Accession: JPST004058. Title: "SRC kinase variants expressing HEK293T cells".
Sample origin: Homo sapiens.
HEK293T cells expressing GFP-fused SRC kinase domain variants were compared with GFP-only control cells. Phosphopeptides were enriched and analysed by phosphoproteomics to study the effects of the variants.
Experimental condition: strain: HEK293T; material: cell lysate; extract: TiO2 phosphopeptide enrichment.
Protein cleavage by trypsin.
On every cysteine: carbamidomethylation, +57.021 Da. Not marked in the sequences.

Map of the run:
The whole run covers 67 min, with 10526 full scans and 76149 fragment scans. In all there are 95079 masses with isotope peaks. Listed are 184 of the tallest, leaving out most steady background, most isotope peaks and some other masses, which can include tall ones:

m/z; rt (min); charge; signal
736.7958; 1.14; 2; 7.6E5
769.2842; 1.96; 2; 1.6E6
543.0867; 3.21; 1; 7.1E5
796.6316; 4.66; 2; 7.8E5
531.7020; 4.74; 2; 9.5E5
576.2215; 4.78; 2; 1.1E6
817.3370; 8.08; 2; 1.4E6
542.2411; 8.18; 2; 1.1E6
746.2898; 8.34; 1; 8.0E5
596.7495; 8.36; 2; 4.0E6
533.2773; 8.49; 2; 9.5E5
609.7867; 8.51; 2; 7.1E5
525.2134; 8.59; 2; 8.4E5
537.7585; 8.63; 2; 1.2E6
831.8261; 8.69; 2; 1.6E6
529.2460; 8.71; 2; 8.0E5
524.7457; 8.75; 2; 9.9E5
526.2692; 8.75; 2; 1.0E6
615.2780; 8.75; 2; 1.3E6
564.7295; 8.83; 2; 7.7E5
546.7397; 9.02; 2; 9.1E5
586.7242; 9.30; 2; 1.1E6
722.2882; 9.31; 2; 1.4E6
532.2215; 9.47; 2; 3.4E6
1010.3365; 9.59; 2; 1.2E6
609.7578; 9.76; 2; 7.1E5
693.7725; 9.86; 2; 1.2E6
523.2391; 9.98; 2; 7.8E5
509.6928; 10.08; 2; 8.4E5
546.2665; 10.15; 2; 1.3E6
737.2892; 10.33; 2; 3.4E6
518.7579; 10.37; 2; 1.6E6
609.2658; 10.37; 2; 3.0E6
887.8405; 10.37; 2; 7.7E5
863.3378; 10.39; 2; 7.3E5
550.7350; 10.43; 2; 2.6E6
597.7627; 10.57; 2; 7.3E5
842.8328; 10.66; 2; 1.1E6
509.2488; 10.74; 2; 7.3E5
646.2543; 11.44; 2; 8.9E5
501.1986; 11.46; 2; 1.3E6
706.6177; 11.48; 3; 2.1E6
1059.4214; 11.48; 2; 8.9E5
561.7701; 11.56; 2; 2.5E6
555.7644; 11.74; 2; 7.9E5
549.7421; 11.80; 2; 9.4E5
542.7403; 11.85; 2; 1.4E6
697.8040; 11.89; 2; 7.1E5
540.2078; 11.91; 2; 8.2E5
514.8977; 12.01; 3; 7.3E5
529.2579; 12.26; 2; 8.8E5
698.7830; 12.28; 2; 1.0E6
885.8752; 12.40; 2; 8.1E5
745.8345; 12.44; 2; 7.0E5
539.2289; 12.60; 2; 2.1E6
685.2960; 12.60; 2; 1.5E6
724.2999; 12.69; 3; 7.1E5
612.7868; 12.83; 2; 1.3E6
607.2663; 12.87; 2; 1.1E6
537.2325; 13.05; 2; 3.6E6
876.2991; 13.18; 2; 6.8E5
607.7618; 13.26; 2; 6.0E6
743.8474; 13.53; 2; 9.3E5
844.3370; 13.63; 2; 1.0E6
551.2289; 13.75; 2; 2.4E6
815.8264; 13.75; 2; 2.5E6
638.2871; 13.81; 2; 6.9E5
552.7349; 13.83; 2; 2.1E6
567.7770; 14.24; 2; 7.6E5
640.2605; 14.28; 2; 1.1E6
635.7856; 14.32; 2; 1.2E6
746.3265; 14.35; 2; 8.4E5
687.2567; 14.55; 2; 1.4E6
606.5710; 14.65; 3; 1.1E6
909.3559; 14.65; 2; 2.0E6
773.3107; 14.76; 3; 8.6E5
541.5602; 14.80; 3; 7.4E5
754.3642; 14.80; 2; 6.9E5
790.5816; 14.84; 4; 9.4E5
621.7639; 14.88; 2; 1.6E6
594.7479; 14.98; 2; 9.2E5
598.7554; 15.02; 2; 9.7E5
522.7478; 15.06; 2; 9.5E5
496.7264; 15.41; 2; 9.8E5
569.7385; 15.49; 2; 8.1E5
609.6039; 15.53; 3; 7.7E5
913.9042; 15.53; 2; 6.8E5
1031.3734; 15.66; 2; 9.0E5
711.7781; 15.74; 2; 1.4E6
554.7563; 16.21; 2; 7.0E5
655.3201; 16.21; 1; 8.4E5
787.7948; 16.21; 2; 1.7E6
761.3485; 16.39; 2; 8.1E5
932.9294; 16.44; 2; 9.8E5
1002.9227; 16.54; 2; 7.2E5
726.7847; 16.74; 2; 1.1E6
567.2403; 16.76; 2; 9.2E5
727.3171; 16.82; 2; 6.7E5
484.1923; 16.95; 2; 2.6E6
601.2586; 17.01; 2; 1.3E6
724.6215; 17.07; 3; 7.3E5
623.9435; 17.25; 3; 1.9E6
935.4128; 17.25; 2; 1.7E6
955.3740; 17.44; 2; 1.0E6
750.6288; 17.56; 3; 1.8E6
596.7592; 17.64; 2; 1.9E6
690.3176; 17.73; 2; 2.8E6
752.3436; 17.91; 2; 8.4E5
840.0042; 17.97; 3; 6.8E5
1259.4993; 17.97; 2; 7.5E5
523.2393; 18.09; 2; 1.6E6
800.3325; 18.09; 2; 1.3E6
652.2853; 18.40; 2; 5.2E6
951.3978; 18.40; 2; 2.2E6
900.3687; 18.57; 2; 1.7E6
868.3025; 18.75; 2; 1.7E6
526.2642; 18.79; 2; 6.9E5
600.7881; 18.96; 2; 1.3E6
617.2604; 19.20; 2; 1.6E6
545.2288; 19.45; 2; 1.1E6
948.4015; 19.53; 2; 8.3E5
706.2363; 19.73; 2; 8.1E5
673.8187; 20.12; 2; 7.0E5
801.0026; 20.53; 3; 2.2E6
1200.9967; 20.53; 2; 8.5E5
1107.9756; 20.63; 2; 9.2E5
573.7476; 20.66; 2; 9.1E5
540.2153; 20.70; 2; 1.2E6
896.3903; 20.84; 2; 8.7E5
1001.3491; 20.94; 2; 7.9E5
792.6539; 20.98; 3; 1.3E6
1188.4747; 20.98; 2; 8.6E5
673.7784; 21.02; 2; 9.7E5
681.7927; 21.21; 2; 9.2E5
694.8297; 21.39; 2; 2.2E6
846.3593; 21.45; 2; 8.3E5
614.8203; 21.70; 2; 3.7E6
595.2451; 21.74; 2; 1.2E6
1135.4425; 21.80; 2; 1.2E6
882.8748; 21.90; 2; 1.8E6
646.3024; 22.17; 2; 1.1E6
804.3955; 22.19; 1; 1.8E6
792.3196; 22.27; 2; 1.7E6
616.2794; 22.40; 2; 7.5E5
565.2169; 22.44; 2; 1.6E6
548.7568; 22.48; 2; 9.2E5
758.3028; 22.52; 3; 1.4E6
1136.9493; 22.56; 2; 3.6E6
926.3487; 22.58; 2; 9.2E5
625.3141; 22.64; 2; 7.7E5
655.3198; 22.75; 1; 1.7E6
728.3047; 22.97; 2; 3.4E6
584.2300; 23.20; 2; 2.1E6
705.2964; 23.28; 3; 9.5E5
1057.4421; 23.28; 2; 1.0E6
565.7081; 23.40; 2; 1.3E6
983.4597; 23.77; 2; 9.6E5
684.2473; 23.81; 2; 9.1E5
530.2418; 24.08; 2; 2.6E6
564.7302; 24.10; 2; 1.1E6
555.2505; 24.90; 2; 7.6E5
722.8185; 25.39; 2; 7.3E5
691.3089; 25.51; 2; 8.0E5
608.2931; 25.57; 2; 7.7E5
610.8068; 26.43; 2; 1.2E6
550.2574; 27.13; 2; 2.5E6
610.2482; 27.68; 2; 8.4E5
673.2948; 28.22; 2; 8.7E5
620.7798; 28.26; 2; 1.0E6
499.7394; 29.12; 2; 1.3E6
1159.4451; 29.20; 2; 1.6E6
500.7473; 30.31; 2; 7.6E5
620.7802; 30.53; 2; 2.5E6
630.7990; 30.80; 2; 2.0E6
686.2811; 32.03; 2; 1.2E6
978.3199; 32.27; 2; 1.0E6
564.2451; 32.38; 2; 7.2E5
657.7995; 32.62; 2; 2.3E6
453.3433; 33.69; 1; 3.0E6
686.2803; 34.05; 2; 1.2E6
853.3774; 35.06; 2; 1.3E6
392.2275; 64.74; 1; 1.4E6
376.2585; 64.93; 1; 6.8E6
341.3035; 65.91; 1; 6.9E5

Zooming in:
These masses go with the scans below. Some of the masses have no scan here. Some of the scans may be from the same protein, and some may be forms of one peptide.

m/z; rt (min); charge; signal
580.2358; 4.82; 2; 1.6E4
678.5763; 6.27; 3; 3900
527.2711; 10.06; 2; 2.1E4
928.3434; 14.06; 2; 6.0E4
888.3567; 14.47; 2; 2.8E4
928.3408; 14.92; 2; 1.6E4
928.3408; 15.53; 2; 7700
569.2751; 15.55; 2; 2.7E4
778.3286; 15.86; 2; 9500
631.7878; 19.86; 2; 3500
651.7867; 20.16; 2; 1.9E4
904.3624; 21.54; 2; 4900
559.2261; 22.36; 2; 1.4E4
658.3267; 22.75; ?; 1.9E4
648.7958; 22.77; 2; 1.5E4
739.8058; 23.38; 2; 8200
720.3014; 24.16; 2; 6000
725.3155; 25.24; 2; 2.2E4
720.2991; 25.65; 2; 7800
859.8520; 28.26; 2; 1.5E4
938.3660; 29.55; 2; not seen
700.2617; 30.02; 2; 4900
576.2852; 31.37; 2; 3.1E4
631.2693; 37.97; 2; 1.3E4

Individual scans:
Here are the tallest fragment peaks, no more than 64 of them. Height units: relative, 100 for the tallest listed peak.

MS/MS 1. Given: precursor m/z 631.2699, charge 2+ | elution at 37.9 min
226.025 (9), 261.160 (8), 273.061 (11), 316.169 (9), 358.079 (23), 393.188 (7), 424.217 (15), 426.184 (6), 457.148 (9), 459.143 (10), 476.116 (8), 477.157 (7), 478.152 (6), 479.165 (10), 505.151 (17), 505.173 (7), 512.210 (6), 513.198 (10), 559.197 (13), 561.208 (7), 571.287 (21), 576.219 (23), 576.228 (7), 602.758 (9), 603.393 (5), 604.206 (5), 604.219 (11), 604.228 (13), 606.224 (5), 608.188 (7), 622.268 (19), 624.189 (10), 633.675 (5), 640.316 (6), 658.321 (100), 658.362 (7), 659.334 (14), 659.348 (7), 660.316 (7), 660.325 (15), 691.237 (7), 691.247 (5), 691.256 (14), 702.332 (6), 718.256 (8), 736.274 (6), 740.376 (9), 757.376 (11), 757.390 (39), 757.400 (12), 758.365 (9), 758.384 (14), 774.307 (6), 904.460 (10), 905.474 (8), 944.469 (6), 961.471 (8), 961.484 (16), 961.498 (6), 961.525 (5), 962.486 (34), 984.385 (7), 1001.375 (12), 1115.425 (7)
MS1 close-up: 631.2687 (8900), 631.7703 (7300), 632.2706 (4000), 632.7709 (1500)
Fragment matches: 261.160 y2+ | 424.217 y3+ | 571.287 y4+ | 658.321 y5+ | 757.390 y6+ | 904.460 y7+ | 961.471 y8+ | 602.758 y9++ | 358.079 b3+ | 505.151 b4+ | 604.219 b5+ | 691.247 b6+ | 1001.375 b8+ | 1115.425 b9+ | 640.316 y5-H2O+ | 740.376 y6-NH3+ | 944.469 y8-NH3+ | 273.061 a2+ | 477.157 a4+ | 576.219 a5+ | 622.268 precursor-H2O++
Peptide: GY[+79.9663]GFVSFYNK
Confidence: 99%
Protein: Nucleolysin TIAR (TIAL1, Q01085)

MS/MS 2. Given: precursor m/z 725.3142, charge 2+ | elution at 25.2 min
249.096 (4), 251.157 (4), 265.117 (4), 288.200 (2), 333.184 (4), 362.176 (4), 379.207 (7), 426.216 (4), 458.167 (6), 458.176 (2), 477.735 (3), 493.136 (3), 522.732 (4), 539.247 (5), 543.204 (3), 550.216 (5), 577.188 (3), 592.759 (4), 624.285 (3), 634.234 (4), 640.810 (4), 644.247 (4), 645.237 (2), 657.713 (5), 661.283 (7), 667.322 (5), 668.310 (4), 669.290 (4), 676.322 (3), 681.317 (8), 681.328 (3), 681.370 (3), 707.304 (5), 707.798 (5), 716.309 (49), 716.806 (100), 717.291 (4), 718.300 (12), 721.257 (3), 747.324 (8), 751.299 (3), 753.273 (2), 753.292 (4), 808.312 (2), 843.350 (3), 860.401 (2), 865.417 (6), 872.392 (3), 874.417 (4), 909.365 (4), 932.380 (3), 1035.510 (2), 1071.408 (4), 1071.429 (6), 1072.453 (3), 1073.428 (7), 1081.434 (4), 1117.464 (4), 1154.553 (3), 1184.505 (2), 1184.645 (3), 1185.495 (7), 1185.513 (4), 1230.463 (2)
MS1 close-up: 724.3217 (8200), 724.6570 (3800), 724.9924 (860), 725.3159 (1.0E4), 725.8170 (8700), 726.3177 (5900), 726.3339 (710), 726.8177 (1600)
Fragment matches: 681.317 y6+ | 1071.429 y8+ | 1184.505 y9+ | 592.759 y9++ | 661.283 y10++ | 379.207 b3+ | 1117.464 b8+ | 249.096 b2-NH3+ | 362.176 b3-NH3+ | 751.299 b5-H2O+ | 808.312 b6-H2O+ | 550.216 b8-H2O++ | 676.322 precursor-H3PO4++ | 716.309 precursor-H2O++ | 716.806 precursor-NH3++
Peptide: QHLFY[+79.9663]GQYEGK
Confidence: 99%
Protein: Importin-9 (IPO9, Q96P70)

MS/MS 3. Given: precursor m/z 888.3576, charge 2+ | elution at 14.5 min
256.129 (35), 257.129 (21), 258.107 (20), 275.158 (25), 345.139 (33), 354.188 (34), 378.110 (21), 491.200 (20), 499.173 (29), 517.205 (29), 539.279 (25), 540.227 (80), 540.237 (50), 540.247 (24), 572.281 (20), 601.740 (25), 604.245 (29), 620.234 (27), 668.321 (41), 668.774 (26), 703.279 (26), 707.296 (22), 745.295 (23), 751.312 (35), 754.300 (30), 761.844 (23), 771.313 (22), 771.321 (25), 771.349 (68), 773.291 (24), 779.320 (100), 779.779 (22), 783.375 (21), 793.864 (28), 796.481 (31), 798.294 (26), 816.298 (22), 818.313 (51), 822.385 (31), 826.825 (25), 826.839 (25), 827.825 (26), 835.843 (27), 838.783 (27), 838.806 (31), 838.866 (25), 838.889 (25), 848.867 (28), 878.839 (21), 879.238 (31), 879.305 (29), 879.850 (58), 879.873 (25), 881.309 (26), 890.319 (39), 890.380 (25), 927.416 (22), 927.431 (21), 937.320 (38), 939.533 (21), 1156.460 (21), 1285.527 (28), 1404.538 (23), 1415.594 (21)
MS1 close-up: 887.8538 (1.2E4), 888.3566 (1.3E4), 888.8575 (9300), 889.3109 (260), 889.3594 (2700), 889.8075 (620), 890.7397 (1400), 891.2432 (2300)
Fragment matches: 540.227 y5+ | 668.321 y6+ | 1156.460 y11+ | 1285.527 y12+ | 707.296 y13++ | 779.320 y15++ | 491.200 b5+ | 620.234 b6+ | 937.320 b9+ | 754.300 b15++ | 835.843 b16++ | 745.295 b15-H2O++ | 826.825 b16-H2O++ | 879.850 precursor-NH3++ | 345.139 SQE internal
Peptide: SMGSQEDDSGNKPSSYS
Confidence: 99%
Protein: COP9 signalosome complex subunit 3 (COPS3, Q9UNS2)

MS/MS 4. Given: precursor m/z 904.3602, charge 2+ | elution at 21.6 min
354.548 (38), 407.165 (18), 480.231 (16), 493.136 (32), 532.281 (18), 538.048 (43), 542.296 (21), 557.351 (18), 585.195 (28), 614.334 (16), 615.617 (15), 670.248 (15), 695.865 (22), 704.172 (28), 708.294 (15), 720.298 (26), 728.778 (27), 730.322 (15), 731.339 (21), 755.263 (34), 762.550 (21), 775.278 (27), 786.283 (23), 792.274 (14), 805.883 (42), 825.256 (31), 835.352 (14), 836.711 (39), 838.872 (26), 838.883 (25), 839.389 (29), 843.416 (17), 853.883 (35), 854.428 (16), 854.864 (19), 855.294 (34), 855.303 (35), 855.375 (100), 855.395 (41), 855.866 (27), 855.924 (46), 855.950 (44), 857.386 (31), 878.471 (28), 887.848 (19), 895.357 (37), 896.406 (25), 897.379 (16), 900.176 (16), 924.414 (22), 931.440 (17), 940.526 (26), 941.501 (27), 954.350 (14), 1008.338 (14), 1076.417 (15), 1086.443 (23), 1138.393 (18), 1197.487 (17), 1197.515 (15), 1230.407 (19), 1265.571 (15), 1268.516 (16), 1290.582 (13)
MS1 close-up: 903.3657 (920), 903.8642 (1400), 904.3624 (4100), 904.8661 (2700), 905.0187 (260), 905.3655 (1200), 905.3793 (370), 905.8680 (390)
Fragment matches: no ion series assigned
Peptide: unknown

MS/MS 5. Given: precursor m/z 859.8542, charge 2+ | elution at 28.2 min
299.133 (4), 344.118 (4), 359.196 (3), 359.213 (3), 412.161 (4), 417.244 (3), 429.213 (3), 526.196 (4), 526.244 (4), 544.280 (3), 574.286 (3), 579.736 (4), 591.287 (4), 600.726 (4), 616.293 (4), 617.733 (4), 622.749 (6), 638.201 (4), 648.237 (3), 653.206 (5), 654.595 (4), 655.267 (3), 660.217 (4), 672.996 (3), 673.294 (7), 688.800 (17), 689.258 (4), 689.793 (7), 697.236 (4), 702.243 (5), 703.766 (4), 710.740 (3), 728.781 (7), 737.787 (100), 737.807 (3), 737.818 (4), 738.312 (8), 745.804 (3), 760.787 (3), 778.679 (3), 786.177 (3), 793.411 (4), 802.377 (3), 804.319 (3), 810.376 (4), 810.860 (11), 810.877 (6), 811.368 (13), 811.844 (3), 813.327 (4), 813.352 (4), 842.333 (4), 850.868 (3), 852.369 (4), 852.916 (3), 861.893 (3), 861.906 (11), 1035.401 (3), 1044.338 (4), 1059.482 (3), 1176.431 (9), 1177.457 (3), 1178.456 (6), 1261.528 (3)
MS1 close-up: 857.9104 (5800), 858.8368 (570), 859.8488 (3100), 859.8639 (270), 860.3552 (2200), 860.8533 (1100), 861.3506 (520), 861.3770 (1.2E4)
Fragment matches: 359.196 y3+ | 526.196 y4+ | 689.258 y5+ | 1176.431 y10+ | 737.787 y13++ | 429.213 b4+ | 591.287 y5-H3PO4+ | 688.800 y13-H3PO4++ | 728.781 y13-H2O++ | 738.312 b7-NH3+ | 810.860 precursor-H3PO4++ | 299.133 PSN internal | 811.368 precursor-H3PO4++ isotope
Peptide: LMPSNPDSGMYS[+79.9663]PSR
Confidence: 60%
Other candidates: LMPSNPDSGMYSPS[+79.9663]R (5%)
Too few site-determining ions to place the modification firmly.
Protein: AT-rich interactive domain-containing protein 1A (ARID1A, O14497), if the peptide is right

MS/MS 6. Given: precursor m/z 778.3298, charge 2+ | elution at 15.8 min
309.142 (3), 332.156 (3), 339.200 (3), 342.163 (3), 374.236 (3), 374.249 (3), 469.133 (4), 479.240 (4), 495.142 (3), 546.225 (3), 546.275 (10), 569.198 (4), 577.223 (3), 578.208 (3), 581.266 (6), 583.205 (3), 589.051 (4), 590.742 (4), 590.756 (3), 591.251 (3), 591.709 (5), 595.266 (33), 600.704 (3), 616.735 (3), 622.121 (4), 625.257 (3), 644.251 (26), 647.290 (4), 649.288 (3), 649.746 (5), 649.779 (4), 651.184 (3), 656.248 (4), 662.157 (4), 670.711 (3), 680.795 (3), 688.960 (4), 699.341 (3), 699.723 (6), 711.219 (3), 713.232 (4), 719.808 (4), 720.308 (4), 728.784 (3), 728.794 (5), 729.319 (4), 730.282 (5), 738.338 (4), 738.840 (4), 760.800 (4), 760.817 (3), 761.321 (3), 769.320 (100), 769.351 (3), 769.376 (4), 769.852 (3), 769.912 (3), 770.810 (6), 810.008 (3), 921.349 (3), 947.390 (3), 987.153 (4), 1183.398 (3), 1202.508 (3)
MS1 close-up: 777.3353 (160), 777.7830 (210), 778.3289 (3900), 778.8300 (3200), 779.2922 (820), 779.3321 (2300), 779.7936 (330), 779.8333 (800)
Fragment matches: 374.236 y3+ | 947.390 y7+ | 649.288 y10++ | 591.709 b9++ | 590.742 y9-H2O++ | 591.251 b5-H2O+ | 583.205 b9-NH3++ | 769.320 precursor-H2O++ | 495.142 NHY[+79.9663] internal
Peptide: EEVNHY[+79.9663]SNEINK
Confidence: 65%
Other candidates: EEVNHYS[+79.9663]NEINK (20%)
Too few site-determining ions to place the modification firmly.
Protein: DNA-directed RNA polymerase I subunit RPA1 (POLR1A, O95602)

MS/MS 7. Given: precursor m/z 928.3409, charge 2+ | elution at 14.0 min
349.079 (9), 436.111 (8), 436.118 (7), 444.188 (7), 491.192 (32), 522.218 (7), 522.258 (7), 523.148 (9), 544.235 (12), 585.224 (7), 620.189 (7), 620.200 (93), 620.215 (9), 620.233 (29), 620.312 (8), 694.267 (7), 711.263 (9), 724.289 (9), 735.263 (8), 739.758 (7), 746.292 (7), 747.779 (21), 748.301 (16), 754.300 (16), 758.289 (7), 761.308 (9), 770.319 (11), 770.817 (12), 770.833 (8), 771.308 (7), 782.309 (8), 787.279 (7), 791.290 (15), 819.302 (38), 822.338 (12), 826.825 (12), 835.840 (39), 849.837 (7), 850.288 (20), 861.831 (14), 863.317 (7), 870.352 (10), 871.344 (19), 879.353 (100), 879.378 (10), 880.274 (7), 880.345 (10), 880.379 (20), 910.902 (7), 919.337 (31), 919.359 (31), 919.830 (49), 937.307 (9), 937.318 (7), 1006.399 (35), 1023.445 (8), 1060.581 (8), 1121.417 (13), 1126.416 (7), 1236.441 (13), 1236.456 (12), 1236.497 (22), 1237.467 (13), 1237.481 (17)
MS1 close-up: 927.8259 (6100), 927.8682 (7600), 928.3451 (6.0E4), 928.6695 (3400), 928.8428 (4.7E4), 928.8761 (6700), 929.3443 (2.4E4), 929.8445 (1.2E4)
Compared with scan 3, this peptide measures about 79.97 Da heavier. Shared peaks include scan 3's b5+, b6+, b9+ and b15++. Moved by the same mass, divided by the ion's charge: that scan's y5+ to 620.200, y6+ to 748.301, y11+ to 1236.441, y15++ to 819.302.
Fragment matches: 349.079 y2+ | 436.111 y3+ | 523.148 y4+ | 620.200 y5+ | 748.301 y6+ | 919.359 y8+ | 1006.399 y9+ | 1121.417 y10+ | 1236.441 y11+ | 819.302 y15++ | 491.192 b5+ | 620.233 b6+ | 735.263 b7+ | 850.288 b8+ | 937.318 b9+ | 1236.497 b12+ | 754.300 b15++ | 879.353 precursor-H3PO4++ | 919.337 precursor-H2O++ | 919.830 precursor-NH3++
Peptide: SMGSQEDDSGNKPSSY[+79.9663]S
Confidence: 80%
Other candidates: SMGSQEDDSGNKPSSYS[+79.9663] (10%)
Too few site-determining ions to place the modification firmly.
Protein: COP9 signalosome complex subunit 3 (COPS3, Q9UNS2)

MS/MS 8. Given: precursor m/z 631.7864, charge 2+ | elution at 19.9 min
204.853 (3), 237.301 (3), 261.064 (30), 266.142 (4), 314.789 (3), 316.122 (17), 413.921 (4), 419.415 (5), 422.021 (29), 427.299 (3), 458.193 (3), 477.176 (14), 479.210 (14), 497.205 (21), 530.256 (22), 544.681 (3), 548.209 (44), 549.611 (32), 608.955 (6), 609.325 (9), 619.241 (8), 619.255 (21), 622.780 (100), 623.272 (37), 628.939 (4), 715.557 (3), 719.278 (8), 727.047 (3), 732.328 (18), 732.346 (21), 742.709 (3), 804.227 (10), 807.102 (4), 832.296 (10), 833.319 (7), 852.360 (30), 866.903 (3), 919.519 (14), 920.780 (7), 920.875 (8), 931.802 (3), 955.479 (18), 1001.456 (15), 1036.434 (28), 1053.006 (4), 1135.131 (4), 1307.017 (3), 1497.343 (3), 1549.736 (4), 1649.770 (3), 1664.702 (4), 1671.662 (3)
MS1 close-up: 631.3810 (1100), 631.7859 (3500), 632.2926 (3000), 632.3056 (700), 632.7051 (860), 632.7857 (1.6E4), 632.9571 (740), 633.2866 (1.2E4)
Fragment matches: 477.176 y3+ | 548.209 y4+ | 619.255 y5+ | 732.328 y6+ | 622.780 precursor-H2O++ | 623.272 precursor-NH3++
Peptide: QVDSTLAAY[+79.9663]SK
Confidence: 85%
Other candidates: QVDSTLAAYS[+79.9663]K (5%)
Too few site-determining ions to place the modification firmly.
Protein: Zinc finger protein 507 (ZNF507, Q8TCN5)

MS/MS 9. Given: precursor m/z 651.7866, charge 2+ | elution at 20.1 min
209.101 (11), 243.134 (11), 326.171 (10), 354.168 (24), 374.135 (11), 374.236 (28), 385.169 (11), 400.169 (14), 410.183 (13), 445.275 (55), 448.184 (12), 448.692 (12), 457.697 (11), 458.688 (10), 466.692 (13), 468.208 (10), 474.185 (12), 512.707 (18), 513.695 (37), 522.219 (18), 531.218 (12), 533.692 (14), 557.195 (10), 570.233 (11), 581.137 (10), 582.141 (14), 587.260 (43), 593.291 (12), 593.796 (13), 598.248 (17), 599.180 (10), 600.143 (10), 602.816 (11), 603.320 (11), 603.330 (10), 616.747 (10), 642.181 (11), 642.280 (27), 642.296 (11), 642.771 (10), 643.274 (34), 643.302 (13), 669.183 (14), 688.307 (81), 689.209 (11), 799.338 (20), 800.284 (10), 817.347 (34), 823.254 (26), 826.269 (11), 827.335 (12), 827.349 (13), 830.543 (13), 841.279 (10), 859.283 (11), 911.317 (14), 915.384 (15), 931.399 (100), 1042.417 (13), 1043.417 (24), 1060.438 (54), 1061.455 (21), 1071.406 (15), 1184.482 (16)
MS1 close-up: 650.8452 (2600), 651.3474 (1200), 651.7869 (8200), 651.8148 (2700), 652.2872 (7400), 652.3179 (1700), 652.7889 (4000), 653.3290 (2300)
Fragment matches: 374.236 y3+ | 445.275 y4+ | 688.307 y5+ | 817.347 y6+ | 931.399 y7+ | 1060.438 y8+ | 587.260 y9++ | 243.134 b2+ | 1042.417 b8+ | 799.338 y6-H2O+ | 400.169 y6-H2O++ | 1043.417 y8-NH3+ | 354.168 b3-H2O+ | 468.208 b4-H2O+ | 841.279 b6-NH3+ | 911.317 b7-H2O+ | 642.771 precursor-H2O++ | 643.274 precursor-NH3++
Peptide: ELENEY[+79.9663]AINK
Confidence: 99%
Protein: Homeobox protein Hox-D13 (HOXD13, P35453)

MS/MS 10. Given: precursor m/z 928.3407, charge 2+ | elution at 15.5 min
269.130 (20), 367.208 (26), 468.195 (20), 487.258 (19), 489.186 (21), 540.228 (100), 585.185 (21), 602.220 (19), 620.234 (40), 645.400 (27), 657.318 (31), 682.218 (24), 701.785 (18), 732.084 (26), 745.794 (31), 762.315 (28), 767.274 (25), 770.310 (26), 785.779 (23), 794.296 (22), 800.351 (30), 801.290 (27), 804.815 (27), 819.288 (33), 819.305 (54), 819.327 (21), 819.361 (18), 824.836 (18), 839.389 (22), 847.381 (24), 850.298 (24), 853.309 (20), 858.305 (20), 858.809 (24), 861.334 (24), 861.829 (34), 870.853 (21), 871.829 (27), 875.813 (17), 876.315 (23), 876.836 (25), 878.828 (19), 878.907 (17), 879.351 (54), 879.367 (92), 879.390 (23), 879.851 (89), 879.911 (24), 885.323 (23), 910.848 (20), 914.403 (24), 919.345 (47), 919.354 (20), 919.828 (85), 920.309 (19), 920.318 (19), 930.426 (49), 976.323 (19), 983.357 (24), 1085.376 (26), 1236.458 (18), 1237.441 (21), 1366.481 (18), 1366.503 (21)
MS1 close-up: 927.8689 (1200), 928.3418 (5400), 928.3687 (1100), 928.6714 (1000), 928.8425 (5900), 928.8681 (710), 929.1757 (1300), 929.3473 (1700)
Compared with scan 3, the neutral mass is about 79.97 Da heavier. Recurring here: scan 3's b6+ and y5+. Moved by the same mass, divided by the ion's charge: scan 3's b15++ to 794.296, b16++ to 875.813, y15++ to 819.305.
Fragment matches: 540.228 y5+ | 839.389 y8+ | 1236.458 y11+ | 819.305 y15++ | 620.234 b6+ | 850.298 b8+ | 794.296 b15++ | 875.813 b16++ | 770.310 y15-H3PO4++ | 876.315 y16-NH3++ | 602.220 b6-H2O+ | 976.323 b10-H3PO4+ | 701.785 b14-H3PO4++ | 785.779 b15-NH3++ | 879.351 precursor-H3PO4++ | 919.345 precursor-H2O++ | 919.828 precursor-NH3++ | 879.851 precursor-H3PO4++ isotope
Peptide: SMGSQEDDS[+79.9663]GNKPSSYS
Confidence: 95%
Protein: COP9 signalosome complex subunit 3 (COPS3, Q9UNS2)

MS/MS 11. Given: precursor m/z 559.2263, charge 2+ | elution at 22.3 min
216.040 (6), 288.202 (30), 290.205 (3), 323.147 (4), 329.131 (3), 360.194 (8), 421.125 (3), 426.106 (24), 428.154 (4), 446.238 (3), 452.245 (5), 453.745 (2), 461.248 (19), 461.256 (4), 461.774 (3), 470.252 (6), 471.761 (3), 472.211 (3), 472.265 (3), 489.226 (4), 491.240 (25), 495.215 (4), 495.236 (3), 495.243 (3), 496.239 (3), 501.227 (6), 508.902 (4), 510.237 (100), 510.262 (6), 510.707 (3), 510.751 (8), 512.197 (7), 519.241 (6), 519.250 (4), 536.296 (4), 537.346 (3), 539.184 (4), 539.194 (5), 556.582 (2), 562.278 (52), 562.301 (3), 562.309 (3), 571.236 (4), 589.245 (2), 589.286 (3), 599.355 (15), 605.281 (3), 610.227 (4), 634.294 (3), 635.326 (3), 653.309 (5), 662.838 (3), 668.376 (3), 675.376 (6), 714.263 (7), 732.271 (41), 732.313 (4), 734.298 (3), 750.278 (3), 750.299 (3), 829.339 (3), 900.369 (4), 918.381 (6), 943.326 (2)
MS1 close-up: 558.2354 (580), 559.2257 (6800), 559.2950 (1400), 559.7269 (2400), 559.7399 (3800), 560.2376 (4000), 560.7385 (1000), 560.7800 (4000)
Fragment matches: no ion series assigned
Peptide: no confident match

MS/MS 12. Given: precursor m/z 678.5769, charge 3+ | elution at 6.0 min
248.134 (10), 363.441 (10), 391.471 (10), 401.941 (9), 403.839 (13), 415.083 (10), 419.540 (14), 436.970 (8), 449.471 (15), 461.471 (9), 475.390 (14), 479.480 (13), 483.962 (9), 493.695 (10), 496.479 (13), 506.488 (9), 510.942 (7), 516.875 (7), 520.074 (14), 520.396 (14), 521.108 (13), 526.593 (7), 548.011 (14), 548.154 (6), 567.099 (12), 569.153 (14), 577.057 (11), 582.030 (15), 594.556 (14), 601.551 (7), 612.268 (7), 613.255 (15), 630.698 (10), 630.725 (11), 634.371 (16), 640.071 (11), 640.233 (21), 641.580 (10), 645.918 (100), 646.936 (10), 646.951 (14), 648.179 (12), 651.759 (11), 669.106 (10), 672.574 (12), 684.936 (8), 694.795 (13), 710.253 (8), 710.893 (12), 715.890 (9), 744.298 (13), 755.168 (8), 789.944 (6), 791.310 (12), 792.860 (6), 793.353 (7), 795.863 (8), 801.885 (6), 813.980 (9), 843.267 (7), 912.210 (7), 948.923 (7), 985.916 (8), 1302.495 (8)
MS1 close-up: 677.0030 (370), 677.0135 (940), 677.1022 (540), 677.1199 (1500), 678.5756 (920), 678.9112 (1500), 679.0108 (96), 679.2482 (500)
Fragment matches: 548.154 b4+ | 694.795 y12-H3PO4++ | 843.267 b7-H3PO4+ | 645.918 precursor-H3PO4+++ | 672.574 precursor-H2O+++
Peptide: HQS[+79.9663]DPS[+79.9663]EDEDERSSQK
Confidence: 30%
Other candidates: HQS[+79.9663]DPSEDEDERS[+79.9663]SQK (15%); HQS[+79.9663]DPSEDEDERSS[+79.9663]QK (15%)
Too few site-determining ions to place the modification firmly.
Protein: Serine/threonine-protein kinase Sgk3 (SGK3, Q96BR1), if the peptide is right

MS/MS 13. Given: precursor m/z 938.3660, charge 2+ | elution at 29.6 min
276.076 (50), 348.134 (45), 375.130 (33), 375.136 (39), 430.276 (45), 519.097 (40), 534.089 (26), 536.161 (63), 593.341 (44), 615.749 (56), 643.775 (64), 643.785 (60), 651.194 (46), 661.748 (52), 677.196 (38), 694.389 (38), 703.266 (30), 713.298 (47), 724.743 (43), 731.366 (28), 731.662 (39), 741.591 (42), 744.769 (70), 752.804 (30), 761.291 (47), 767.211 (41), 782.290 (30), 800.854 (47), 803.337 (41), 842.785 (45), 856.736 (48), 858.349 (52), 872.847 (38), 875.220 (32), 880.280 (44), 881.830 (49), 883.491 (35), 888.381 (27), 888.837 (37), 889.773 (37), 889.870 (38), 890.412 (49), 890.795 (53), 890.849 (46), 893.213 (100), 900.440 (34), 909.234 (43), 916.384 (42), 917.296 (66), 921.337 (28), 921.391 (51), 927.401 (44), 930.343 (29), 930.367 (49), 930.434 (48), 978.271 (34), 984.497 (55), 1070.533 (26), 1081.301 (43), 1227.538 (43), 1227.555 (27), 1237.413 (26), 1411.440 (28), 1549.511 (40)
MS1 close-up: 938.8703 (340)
Fragment matches: 430.276 y4+ | 593.341 y5+ | 694.389 y6+ | 800.854 y13++ | 858.349 y14++ | 375.130 b3+ | 893.213 b6+ | 1081.301 b8+ | 875.220 b6-H2O+
Peptide: CDVCDY[+79.9663]TSTTYVGVR
Confidence: 75%
Other candidates: CDVCDYTS[+79.9663]TTYVGVR (15%); CDVCDYT[+79.9663]STTYVGVR (5%)
Too few site-determining ions to place the modification firmly.
Protein: Zinc finger protein 507 (ZNF507, Q8TCN5)

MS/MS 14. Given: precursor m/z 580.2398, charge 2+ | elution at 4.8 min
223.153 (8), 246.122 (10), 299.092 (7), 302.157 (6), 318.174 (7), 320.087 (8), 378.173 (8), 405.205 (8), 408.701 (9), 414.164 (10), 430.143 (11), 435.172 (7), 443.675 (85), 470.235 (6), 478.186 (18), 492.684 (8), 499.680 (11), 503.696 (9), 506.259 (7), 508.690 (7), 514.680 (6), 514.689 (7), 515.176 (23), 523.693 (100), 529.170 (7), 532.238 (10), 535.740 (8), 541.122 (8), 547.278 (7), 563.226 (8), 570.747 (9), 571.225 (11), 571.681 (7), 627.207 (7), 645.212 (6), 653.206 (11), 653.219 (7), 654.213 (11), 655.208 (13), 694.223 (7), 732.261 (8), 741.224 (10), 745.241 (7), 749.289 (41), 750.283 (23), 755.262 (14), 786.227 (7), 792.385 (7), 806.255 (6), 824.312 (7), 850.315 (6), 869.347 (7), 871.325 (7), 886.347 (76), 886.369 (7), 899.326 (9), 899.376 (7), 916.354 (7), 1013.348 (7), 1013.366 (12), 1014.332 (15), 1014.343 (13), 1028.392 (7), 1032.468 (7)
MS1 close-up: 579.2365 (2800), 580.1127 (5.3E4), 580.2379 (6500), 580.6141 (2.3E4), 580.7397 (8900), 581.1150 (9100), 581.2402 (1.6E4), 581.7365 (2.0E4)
Fragment matches: 318.174 y3+ | 405.205 y4+ | 506.259 y5+ | 749.289 y6+ | 886.347 y7+ | 443.675 y7++ | 523.693 y8++ | 654.213 b4+ | 755.262 b5+ | 899.326 b7+ | 1013.348 b8+ | 732.261 y6-NH3+ | 514.689 y8-H2O++ | 515.176 y8-NH3++ | 246.122 a2+ | 871.325 a7+ | 571.225 precursor-H2O++
Peptide: LCHY[+79.9663]TSGNK
Confidence: 90%
Protein: Zinc finger protein 507 (ZNF507, Q8TCN5)

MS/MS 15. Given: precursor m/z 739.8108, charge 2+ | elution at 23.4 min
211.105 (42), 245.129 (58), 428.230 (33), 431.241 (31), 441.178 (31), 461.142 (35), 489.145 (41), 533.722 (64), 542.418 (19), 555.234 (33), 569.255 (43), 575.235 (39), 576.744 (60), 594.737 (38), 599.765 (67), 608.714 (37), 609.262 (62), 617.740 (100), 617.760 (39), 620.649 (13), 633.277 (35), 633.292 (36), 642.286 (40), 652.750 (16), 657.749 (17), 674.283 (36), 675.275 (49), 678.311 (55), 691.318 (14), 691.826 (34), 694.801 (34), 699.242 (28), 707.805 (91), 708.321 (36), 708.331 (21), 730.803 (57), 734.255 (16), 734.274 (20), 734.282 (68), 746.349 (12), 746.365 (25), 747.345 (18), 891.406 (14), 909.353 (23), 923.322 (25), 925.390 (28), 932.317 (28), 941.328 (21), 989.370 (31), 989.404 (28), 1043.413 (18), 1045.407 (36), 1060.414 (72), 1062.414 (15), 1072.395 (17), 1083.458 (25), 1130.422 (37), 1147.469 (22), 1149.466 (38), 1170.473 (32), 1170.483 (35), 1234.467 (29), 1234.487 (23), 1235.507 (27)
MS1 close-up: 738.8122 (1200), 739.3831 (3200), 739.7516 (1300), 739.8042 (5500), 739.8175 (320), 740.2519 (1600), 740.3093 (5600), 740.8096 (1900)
Fragment matches: 633.277 y5+ | 746.349 y6+ | 989.370 y7+ | 1060.414 y8+ | 1147.469 y9+ | 1234.487 y10+ | 617.740 y10++ | 674.283 y11++ | 245.129 b2+ | 1130.422 y9-NH3+ | 1170.483 y10-CH4SO+ | 642.286 y11-CH4SO++ | 657.749 b11-H2O++ | 707.805 precursor-CH4SO++ | 730.803 precursor-H2O++
Peptide: MLSSAY[+79.9663]ISDHM[+15.9949]K
Confidence: 98%
Protein: Myc-associated zinc finger protein (MAZ, P56270)

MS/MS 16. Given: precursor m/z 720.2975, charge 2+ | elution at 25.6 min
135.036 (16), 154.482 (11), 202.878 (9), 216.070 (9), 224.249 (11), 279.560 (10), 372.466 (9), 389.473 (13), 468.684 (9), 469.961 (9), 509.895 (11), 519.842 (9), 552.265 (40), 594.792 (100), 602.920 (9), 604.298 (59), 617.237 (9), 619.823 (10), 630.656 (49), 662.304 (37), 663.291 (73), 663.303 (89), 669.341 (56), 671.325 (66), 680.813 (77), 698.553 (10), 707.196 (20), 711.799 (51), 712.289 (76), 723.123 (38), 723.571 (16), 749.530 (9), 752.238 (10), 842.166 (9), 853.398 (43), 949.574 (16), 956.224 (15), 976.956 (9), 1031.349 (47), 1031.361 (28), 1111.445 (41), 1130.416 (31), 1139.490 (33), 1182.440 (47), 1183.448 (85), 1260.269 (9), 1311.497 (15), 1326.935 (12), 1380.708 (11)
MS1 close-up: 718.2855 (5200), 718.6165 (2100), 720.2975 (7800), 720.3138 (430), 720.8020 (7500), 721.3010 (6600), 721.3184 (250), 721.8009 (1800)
Fragment matches: 1182.440 y8+ | 1311.497 y9+ | 1031.349 b7+ | 1130.416 b8+ | 711.799 precursor-NH3++
Peptide: KESY[+79.9663]SIY[+79.9663]VYK
Confidence: 90%
Protein: Histone H2B type 3-B (H2BC26, Q8N257) (or a close relative)

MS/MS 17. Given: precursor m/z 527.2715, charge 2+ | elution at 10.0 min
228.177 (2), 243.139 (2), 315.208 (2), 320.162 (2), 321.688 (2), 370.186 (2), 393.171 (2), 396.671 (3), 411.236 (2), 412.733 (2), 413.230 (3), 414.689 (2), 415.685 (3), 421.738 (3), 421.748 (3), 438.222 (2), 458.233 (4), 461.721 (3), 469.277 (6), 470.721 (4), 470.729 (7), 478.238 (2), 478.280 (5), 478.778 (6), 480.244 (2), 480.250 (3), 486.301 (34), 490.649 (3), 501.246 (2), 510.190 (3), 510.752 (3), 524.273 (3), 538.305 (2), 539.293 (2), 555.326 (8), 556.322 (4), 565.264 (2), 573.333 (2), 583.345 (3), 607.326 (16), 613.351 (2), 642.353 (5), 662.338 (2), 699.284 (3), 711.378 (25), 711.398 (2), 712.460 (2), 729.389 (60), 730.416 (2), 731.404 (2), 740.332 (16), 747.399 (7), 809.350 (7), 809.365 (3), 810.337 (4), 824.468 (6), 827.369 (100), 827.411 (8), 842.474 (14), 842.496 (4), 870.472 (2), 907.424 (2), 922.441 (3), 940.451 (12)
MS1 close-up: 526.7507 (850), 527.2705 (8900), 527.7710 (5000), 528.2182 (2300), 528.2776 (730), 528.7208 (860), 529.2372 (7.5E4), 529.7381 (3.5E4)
Fragment matches: 486.301 y4+ | 740.332 y6+ | 827.369 y7+ | 940.451 y8+ | 470.729 y8++ | 907.424 b8+ | 469.277 y4-NH3+ | 555.326 y5-H3PO4+ | 642.353 y6-H3PO4+ | 321.688 y6-H3PO4++ | 729.389 y7-H3PO4+ | 809.350 y7-H2O+ | 810.337 y7-NH3+ | 842.474 y8-H3PO4+ | 922.441 y8-H2O+ | 421.738 y8-H3PO4++ | 461.721 y8-H2O++ | 478.280 precursor-H3PO4++
Peptide: IISSS[+79.9663]PNKK
Confidence: 65%
Other candidates: IISS[+79.9663]SPNKK (35%)
Too few site-determining ions to place the modification firmly.
Protein: Zinc finger protein 507 (ZNF507, Q8TCN5)

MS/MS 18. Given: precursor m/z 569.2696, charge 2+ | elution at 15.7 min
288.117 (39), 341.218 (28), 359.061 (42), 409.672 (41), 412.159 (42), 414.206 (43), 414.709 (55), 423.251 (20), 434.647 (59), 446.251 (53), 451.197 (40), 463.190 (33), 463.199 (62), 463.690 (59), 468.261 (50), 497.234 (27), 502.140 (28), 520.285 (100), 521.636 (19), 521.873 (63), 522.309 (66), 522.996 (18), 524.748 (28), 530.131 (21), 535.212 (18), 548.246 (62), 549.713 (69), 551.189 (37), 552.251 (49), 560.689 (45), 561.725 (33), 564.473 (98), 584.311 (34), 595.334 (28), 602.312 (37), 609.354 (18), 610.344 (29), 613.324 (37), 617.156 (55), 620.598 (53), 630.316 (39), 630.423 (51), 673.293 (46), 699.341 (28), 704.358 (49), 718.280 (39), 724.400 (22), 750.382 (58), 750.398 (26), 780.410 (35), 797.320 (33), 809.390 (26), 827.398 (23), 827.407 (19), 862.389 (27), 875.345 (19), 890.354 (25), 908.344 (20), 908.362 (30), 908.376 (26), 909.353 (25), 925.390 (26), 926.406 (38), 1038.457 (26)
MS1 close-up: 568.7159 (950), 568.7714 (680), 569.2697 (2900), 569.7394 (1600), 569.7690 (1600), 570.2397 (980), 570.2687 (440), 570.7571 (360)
Fragment matches: 630.316 y6+ | 797.320 y7+ | 925.390 y8+ | 463.190 y8++ | 1038.457 y9+ | 341.218 b3+ | 699.341 y7-H3PO4+ | 827.398 y8-H3PO4+ | 908.344 y8-NH3+ | 414.206 y8-H3PO4++ | 520.285 precursor-H3PO4++
Peptide: VIQS[+79.9663]PAADTR
Confidence: 90%
Protein: Zinc finger protein 507 (ZNF507, Q8TCN5)

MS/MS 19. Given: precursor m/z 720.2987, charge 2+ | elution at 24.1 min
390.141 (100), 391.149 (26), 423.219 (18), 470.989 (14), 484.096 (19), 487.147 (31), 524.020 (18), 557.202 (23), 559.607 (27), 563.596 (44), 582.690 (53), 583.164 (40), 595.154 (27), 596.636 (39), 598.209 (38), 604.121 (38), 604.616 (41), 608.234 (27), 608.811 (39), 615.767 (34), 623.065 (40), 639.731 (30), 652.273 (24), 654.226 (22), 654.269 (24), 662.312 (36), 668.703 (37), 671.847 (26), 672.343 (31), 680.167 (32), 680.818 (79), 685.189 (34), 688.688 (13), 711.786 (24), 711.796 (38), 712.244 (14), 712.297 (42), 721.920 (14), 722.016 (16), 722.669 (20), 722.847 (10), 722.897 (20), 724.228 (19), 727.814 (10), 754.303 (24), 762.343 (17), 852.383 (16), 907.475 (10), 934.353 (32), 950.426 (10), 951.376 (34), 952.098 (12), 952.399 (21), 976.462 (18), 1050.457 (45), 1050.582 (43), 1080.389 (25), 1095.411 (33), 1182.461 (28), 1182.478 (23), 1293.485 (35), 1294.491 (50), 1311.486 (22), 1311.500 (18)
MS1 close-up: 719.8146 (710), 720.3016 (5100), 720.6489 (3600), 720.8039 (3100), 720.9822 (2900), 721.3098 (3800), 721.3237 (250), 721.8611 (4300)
Fragment matches: 390.141 y2+ | 652.273 y4+ | 852.383 y6+ | 1095.411 y7+ | 1182.461 y8+ | 1311.500 y9+ | 951.376 b7+ | 1050.457 b8+ | 1293.485 b9+ | 1294.491 y9-NH3+ | 934.353 b7-NH3+ | 711.786 precursor-NH3++
Peptide: KESY[+79.9663]SIYVY[+79.9663]K
Confidence: 99%
Protein: Histone H2B type 3-B (H2BC26, Q8N257) (or a close relative)

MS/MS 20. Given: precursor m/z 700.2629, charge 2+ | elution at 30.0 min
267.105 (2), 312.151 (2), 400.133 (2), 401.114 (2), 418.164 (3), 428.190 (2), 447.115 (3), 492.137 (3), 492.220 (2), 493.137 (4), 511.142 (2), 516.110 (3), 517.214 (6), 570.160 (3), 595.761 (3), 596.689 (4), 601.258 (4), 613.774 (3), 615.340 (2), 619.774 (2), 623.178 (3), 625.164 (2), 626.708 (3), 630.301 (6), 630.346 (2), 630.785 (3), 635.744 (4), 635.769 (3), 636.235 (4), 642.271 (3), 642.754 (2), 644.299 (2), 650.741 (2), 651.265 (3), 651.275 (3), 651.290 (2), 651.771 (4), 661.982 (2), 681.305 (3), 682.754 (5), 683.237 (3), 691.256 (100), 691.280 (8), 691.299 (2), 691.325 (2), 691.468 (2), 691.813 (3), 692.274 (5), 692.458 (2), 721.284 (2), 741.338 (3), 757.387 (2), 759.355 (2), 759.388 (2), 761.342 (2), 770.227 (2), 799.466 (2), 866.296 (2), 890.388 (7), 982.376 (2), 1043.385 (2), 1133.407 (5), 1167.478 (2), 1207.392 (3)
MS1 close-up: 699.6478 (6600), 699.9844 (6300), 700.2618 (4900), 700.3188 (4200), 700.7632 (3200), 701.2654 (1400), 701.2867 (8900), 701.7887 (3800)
Fragment matches: 517.214 y3+ | 630.301 y4+ | 759.355 y5+ | 890.388 y6+ | 1133.407 y7+ | 635.744 y8++ | 267.105 b2+ | 770.227 b5+ | 982.376 b7+ | 741.338 y5-H2O+ | 492.137 b3-H2O+ | 623.178 b4-H2O+ | 1207.392 b8-H2O+ | 651.275 precursor-H3PO4++ | 691.256 precursor-H2O++ | 651.771 precursor-H3PO4++ isotope
Peptide: EHY[+79.9663]MELVY[+79.9663]R
Confidence: 99%
Protein: DNA-directed RNA polymerase I subunit RPA1 (POLR1A, O95602)

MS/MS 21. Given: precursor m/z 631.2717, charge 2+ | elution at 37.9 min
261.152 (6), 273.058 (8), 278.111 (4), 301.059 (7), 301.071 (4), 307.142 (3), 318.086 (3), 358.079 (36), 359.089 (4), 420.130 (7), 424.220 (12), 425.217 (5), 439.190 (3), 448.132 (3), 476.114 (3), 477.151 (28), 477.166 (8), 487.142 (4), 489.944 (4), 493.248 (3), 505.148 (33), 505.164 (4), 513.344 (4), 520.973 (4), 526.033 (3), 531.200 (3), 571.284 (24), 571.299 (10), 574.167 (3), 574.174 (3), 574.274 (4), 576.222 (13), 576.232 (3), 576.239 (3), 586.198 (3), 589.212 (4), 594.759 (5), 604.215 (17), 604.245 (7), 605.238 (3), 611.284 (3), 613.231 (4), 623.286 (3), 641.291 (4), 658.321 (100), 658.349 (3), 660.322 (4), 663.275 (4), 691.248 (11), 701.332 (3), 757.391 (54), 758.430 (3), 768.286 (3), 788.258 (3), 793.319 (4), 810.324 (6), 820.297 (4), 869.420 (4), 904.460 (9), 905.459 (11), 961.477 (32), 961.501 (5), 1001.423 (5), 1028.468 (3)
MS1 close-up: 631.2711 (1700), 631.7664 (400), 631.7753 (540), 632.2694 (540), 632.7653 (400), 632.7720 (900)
Same precursor as scan 1 and at about the same time. The peaks in common include scan 1's b6+, y2+, y3+, y4+, y5+, y6+, y7+ and y8+.
Fragment matches: 261.152 y2+ | 424.220 y3+ | 571.284 y4+ | 658.321 y5+ | 757.391 y6+ | 904.460 y7+ | 961.477 y8+ | 301.059 b2+ | 358.079 b3+ | 505.148 b4+ | 604.215 b5+ | 691.248 b6+ | 641.291 y5-NH3+ | 487.142 b4-H2O+ | 586.198 b5-H2O+ | 820.297 b7-H2O+ | 477.151 a4+ | 576.222 a5+ | 278.111 YN internal
Peptide: GY[+79.9663]GFVSFYNK
Confidence: 99%
Protein: Nucleolysin TIAR (TIAL1, Q01085)

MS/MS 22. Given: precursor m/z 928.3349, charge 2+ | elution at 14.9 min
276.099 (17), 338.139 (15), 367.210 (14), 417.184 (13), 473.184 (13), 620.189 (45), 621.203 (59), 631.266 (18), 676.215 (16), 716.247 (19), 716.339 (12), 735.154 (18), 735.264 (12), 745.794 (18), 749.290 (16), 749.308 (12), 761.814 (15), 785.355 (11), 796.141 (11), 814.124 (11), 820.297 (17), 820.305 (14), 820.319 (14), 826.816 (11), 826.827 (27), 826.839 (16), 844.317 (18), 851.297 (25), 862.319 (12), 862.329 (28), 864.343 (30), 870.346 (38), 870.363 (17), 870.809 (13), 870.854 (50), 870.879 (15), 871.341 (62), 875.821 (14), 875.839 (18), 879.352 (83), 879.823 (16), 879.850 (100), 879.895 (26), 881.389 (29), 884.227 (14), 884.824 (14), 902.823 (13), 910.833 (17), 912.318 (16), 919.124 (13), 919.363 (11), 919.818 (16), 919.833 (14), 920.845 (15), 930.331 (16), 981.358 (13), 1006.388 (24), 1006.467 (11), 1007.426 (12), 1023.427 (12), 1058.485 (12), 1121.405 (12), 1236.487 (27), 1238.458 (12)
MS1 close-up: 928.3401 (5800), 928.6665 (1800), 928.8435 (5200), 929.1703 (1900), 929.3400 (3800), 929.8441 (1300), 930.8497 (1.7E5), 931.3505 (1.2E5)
Fragment matches: 620.189 y5+ | 862.329 y7+ | 919.363 y8+ | 1006.388 y9+ | 1121.405 y10+ | 884.824 y16++ | 276.099 b3+ | 735.264 b7+ | 1236.487 b12+ | 875.821 b16++ | 338.139 y3-H3PO4+ | 844.317 y7-H2O+ | 1023.427 y10-H3PO4+ | 473.184 b5-H2O+ | 826.827 b16-H3PO4++ | 879.352 precursor-H3PO4++ | 919.818 precursor-NH3++ | 879.850 precursor-H3PO4++ isotope
Peptide: SMGSQEDDSGNKPSS[+79.9663]YS
Confidence: 45%
Other candidates: SMGSQEDDSGNKPSSY[+79.9663]S (20%); SMGSQEDDSGNKPSSYS[+79.9663] (20%); SMGSQEDDSGNKPS[+79.9663]SYS (15%)
Too few site-determining ions to place the modification firmly.
Protein: COP9 signalosome complex subunit 3 (COPS3, Q9UNS2)

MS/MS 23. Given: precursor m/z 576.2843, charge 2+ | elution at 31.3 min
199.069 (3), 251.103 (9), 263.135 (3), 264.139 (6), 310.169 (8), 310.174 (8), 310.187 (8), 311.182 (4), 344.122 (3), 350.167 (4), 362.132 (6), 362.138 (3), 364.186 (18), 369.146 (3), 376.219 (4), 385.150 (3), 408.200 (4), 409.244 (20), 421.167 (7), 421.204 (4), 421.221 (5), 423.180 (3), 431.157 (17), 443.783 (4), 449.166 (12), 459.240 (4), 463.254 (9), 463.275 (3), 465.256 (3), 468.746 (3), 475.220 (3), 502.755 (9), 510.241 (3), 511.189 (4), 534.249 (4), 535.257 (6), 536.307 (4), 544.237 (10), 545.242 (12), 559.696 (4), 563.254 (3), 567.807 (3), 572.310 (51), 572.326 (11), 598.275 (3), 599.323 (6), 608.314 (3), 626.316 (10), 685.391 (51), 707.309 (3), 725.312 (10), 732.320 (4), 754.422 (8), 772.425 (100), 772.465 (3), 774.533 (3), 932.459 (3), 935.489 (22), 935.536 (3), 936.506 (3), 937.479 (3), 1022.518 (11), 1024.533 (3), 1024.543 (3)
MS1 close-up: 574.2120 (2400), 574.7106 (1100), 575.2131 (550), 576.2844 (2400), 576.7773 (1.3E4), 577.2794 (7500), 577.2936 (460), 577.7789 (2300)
Fragment matches: 310.174 y2+ | 409.244 y3+ | 572.310 y4+ | 685.391 y5+ | 772.425 y6+ | 935.489 y7+ | 1022.518 y8+ | 754.422 y6-H2O+ | 459.240 y7-H2O++ | 502.755 y8-H2O++ | 199.069 b2-H2O+ | 362.132 b3-H2O+ | 449.166 b4-H2O+ | 725.312 b6-H2O+ | 251.103 SY internal | 364.186 YSI internal | 463.254 SIYV internal
Peptide: ESYSIYVYK
Confidence: 99%
Protein: Histone H2B type 3-B (H2BC26, Q8N257) (or a close relative)

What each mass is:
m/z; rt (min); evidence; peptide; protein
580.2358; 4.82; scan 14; LCHY[+79.9663]TSGNK; ZNF507
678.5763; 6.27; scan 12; HQS[+79.9663]DPS[+79.9663]EDEDERSSQK (only a guess); SGK3, if the peptide is right
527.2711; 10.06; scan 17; IISSS[+79.9663]PNKK (site uncertain); ZNF507
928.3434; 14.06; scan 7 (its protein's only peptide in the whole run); SMGSQEDDSGNKPSSY[+79.9663]S (site uncertain); COPS3 (rests on one peptide)
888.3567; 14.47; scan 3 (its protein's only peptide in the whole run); SMGSQEDDSGNKPSSYS; COPS3 (rests on one peptide)
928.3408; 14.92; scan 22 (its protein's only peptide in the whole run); SMGSQEDDSGNKPSS[+79.9663]YS (site uncertain); COPS3 (rests on one peptide)
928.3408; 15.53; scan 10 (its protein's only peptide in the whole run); SMGSQEDDS[+79.9663]GNKPSSYS; COPS3 (rests on one peptide)
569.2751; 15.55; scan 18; VIQS[+79.9663]PAADTR; ZNF507
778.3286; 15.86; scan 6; EEVNHY[+79.9663]SNEINK (site uncertain); POLR1A
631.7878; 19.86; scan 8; QVDSTLAAY[+79.9663]SK (site uncertain); ZNF507
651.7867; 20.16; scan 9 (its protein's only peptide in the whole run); ELENEY[+79.9663]AINK; HOXD13 (rests on one peptide)
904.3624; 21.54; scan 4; unknown; -
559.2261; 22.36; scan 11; unknown; -
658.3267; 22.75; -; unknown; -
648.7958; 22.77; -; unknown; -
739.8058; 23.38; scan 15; MLSSAY[+79.9663]ISDHM[+15.9949]K; MAZ
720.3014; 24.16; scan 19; KESY[+79.9663]SIYVY[+79.9663]K; H2BC26 (or a close relative)
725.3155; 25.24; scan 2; QHLFY[+79.9663]GQYEGK; IPO9
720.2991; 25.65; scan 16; KESY[+79.9663]SIY[+79.9663]VYK; H2BC26 (or a close relative)
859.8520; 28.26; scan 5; LMPSNPDSGMYS[+79.9663]PSR (uncertain); ARID1A, if the peptide is right
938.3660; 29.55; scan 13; CDVCDY[+79.9663]TSTTYVGVR (site uncertain); ZNF507
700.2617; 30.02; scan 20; EHY[+79.9663]MELVY[+79.9663]R; POLR1A
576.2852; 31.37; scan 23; ESYSIYVYK; H2BC26 (or a close relative)
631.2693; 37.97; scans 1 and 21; GY[+79.9663]GFVSFYNK; TIAL1

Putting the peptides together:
- Scans 6 and 20: 2 peptides of DNA-directed RNA polymerase I subunit RPA1 (POLR1A, O95602). These scans cover residues 651-659 and 867-878 of its 1720 residues.
- Scans 8, 13, 14, 17 and 18: 5 peptides of Zinc finger protein 507 (ZNF507, Q8TCN5). These scans cover residues 92-101, 384-392, 532-542, 645-653 and 760-774 of its 953 residues.
- Scans 16, 19 and 23: 2 peptides of Histone H2B type 3-B (H2BC26, Q8N257). These scans cover residues 35-44 of its 126 residues. Each could also come from a close relative.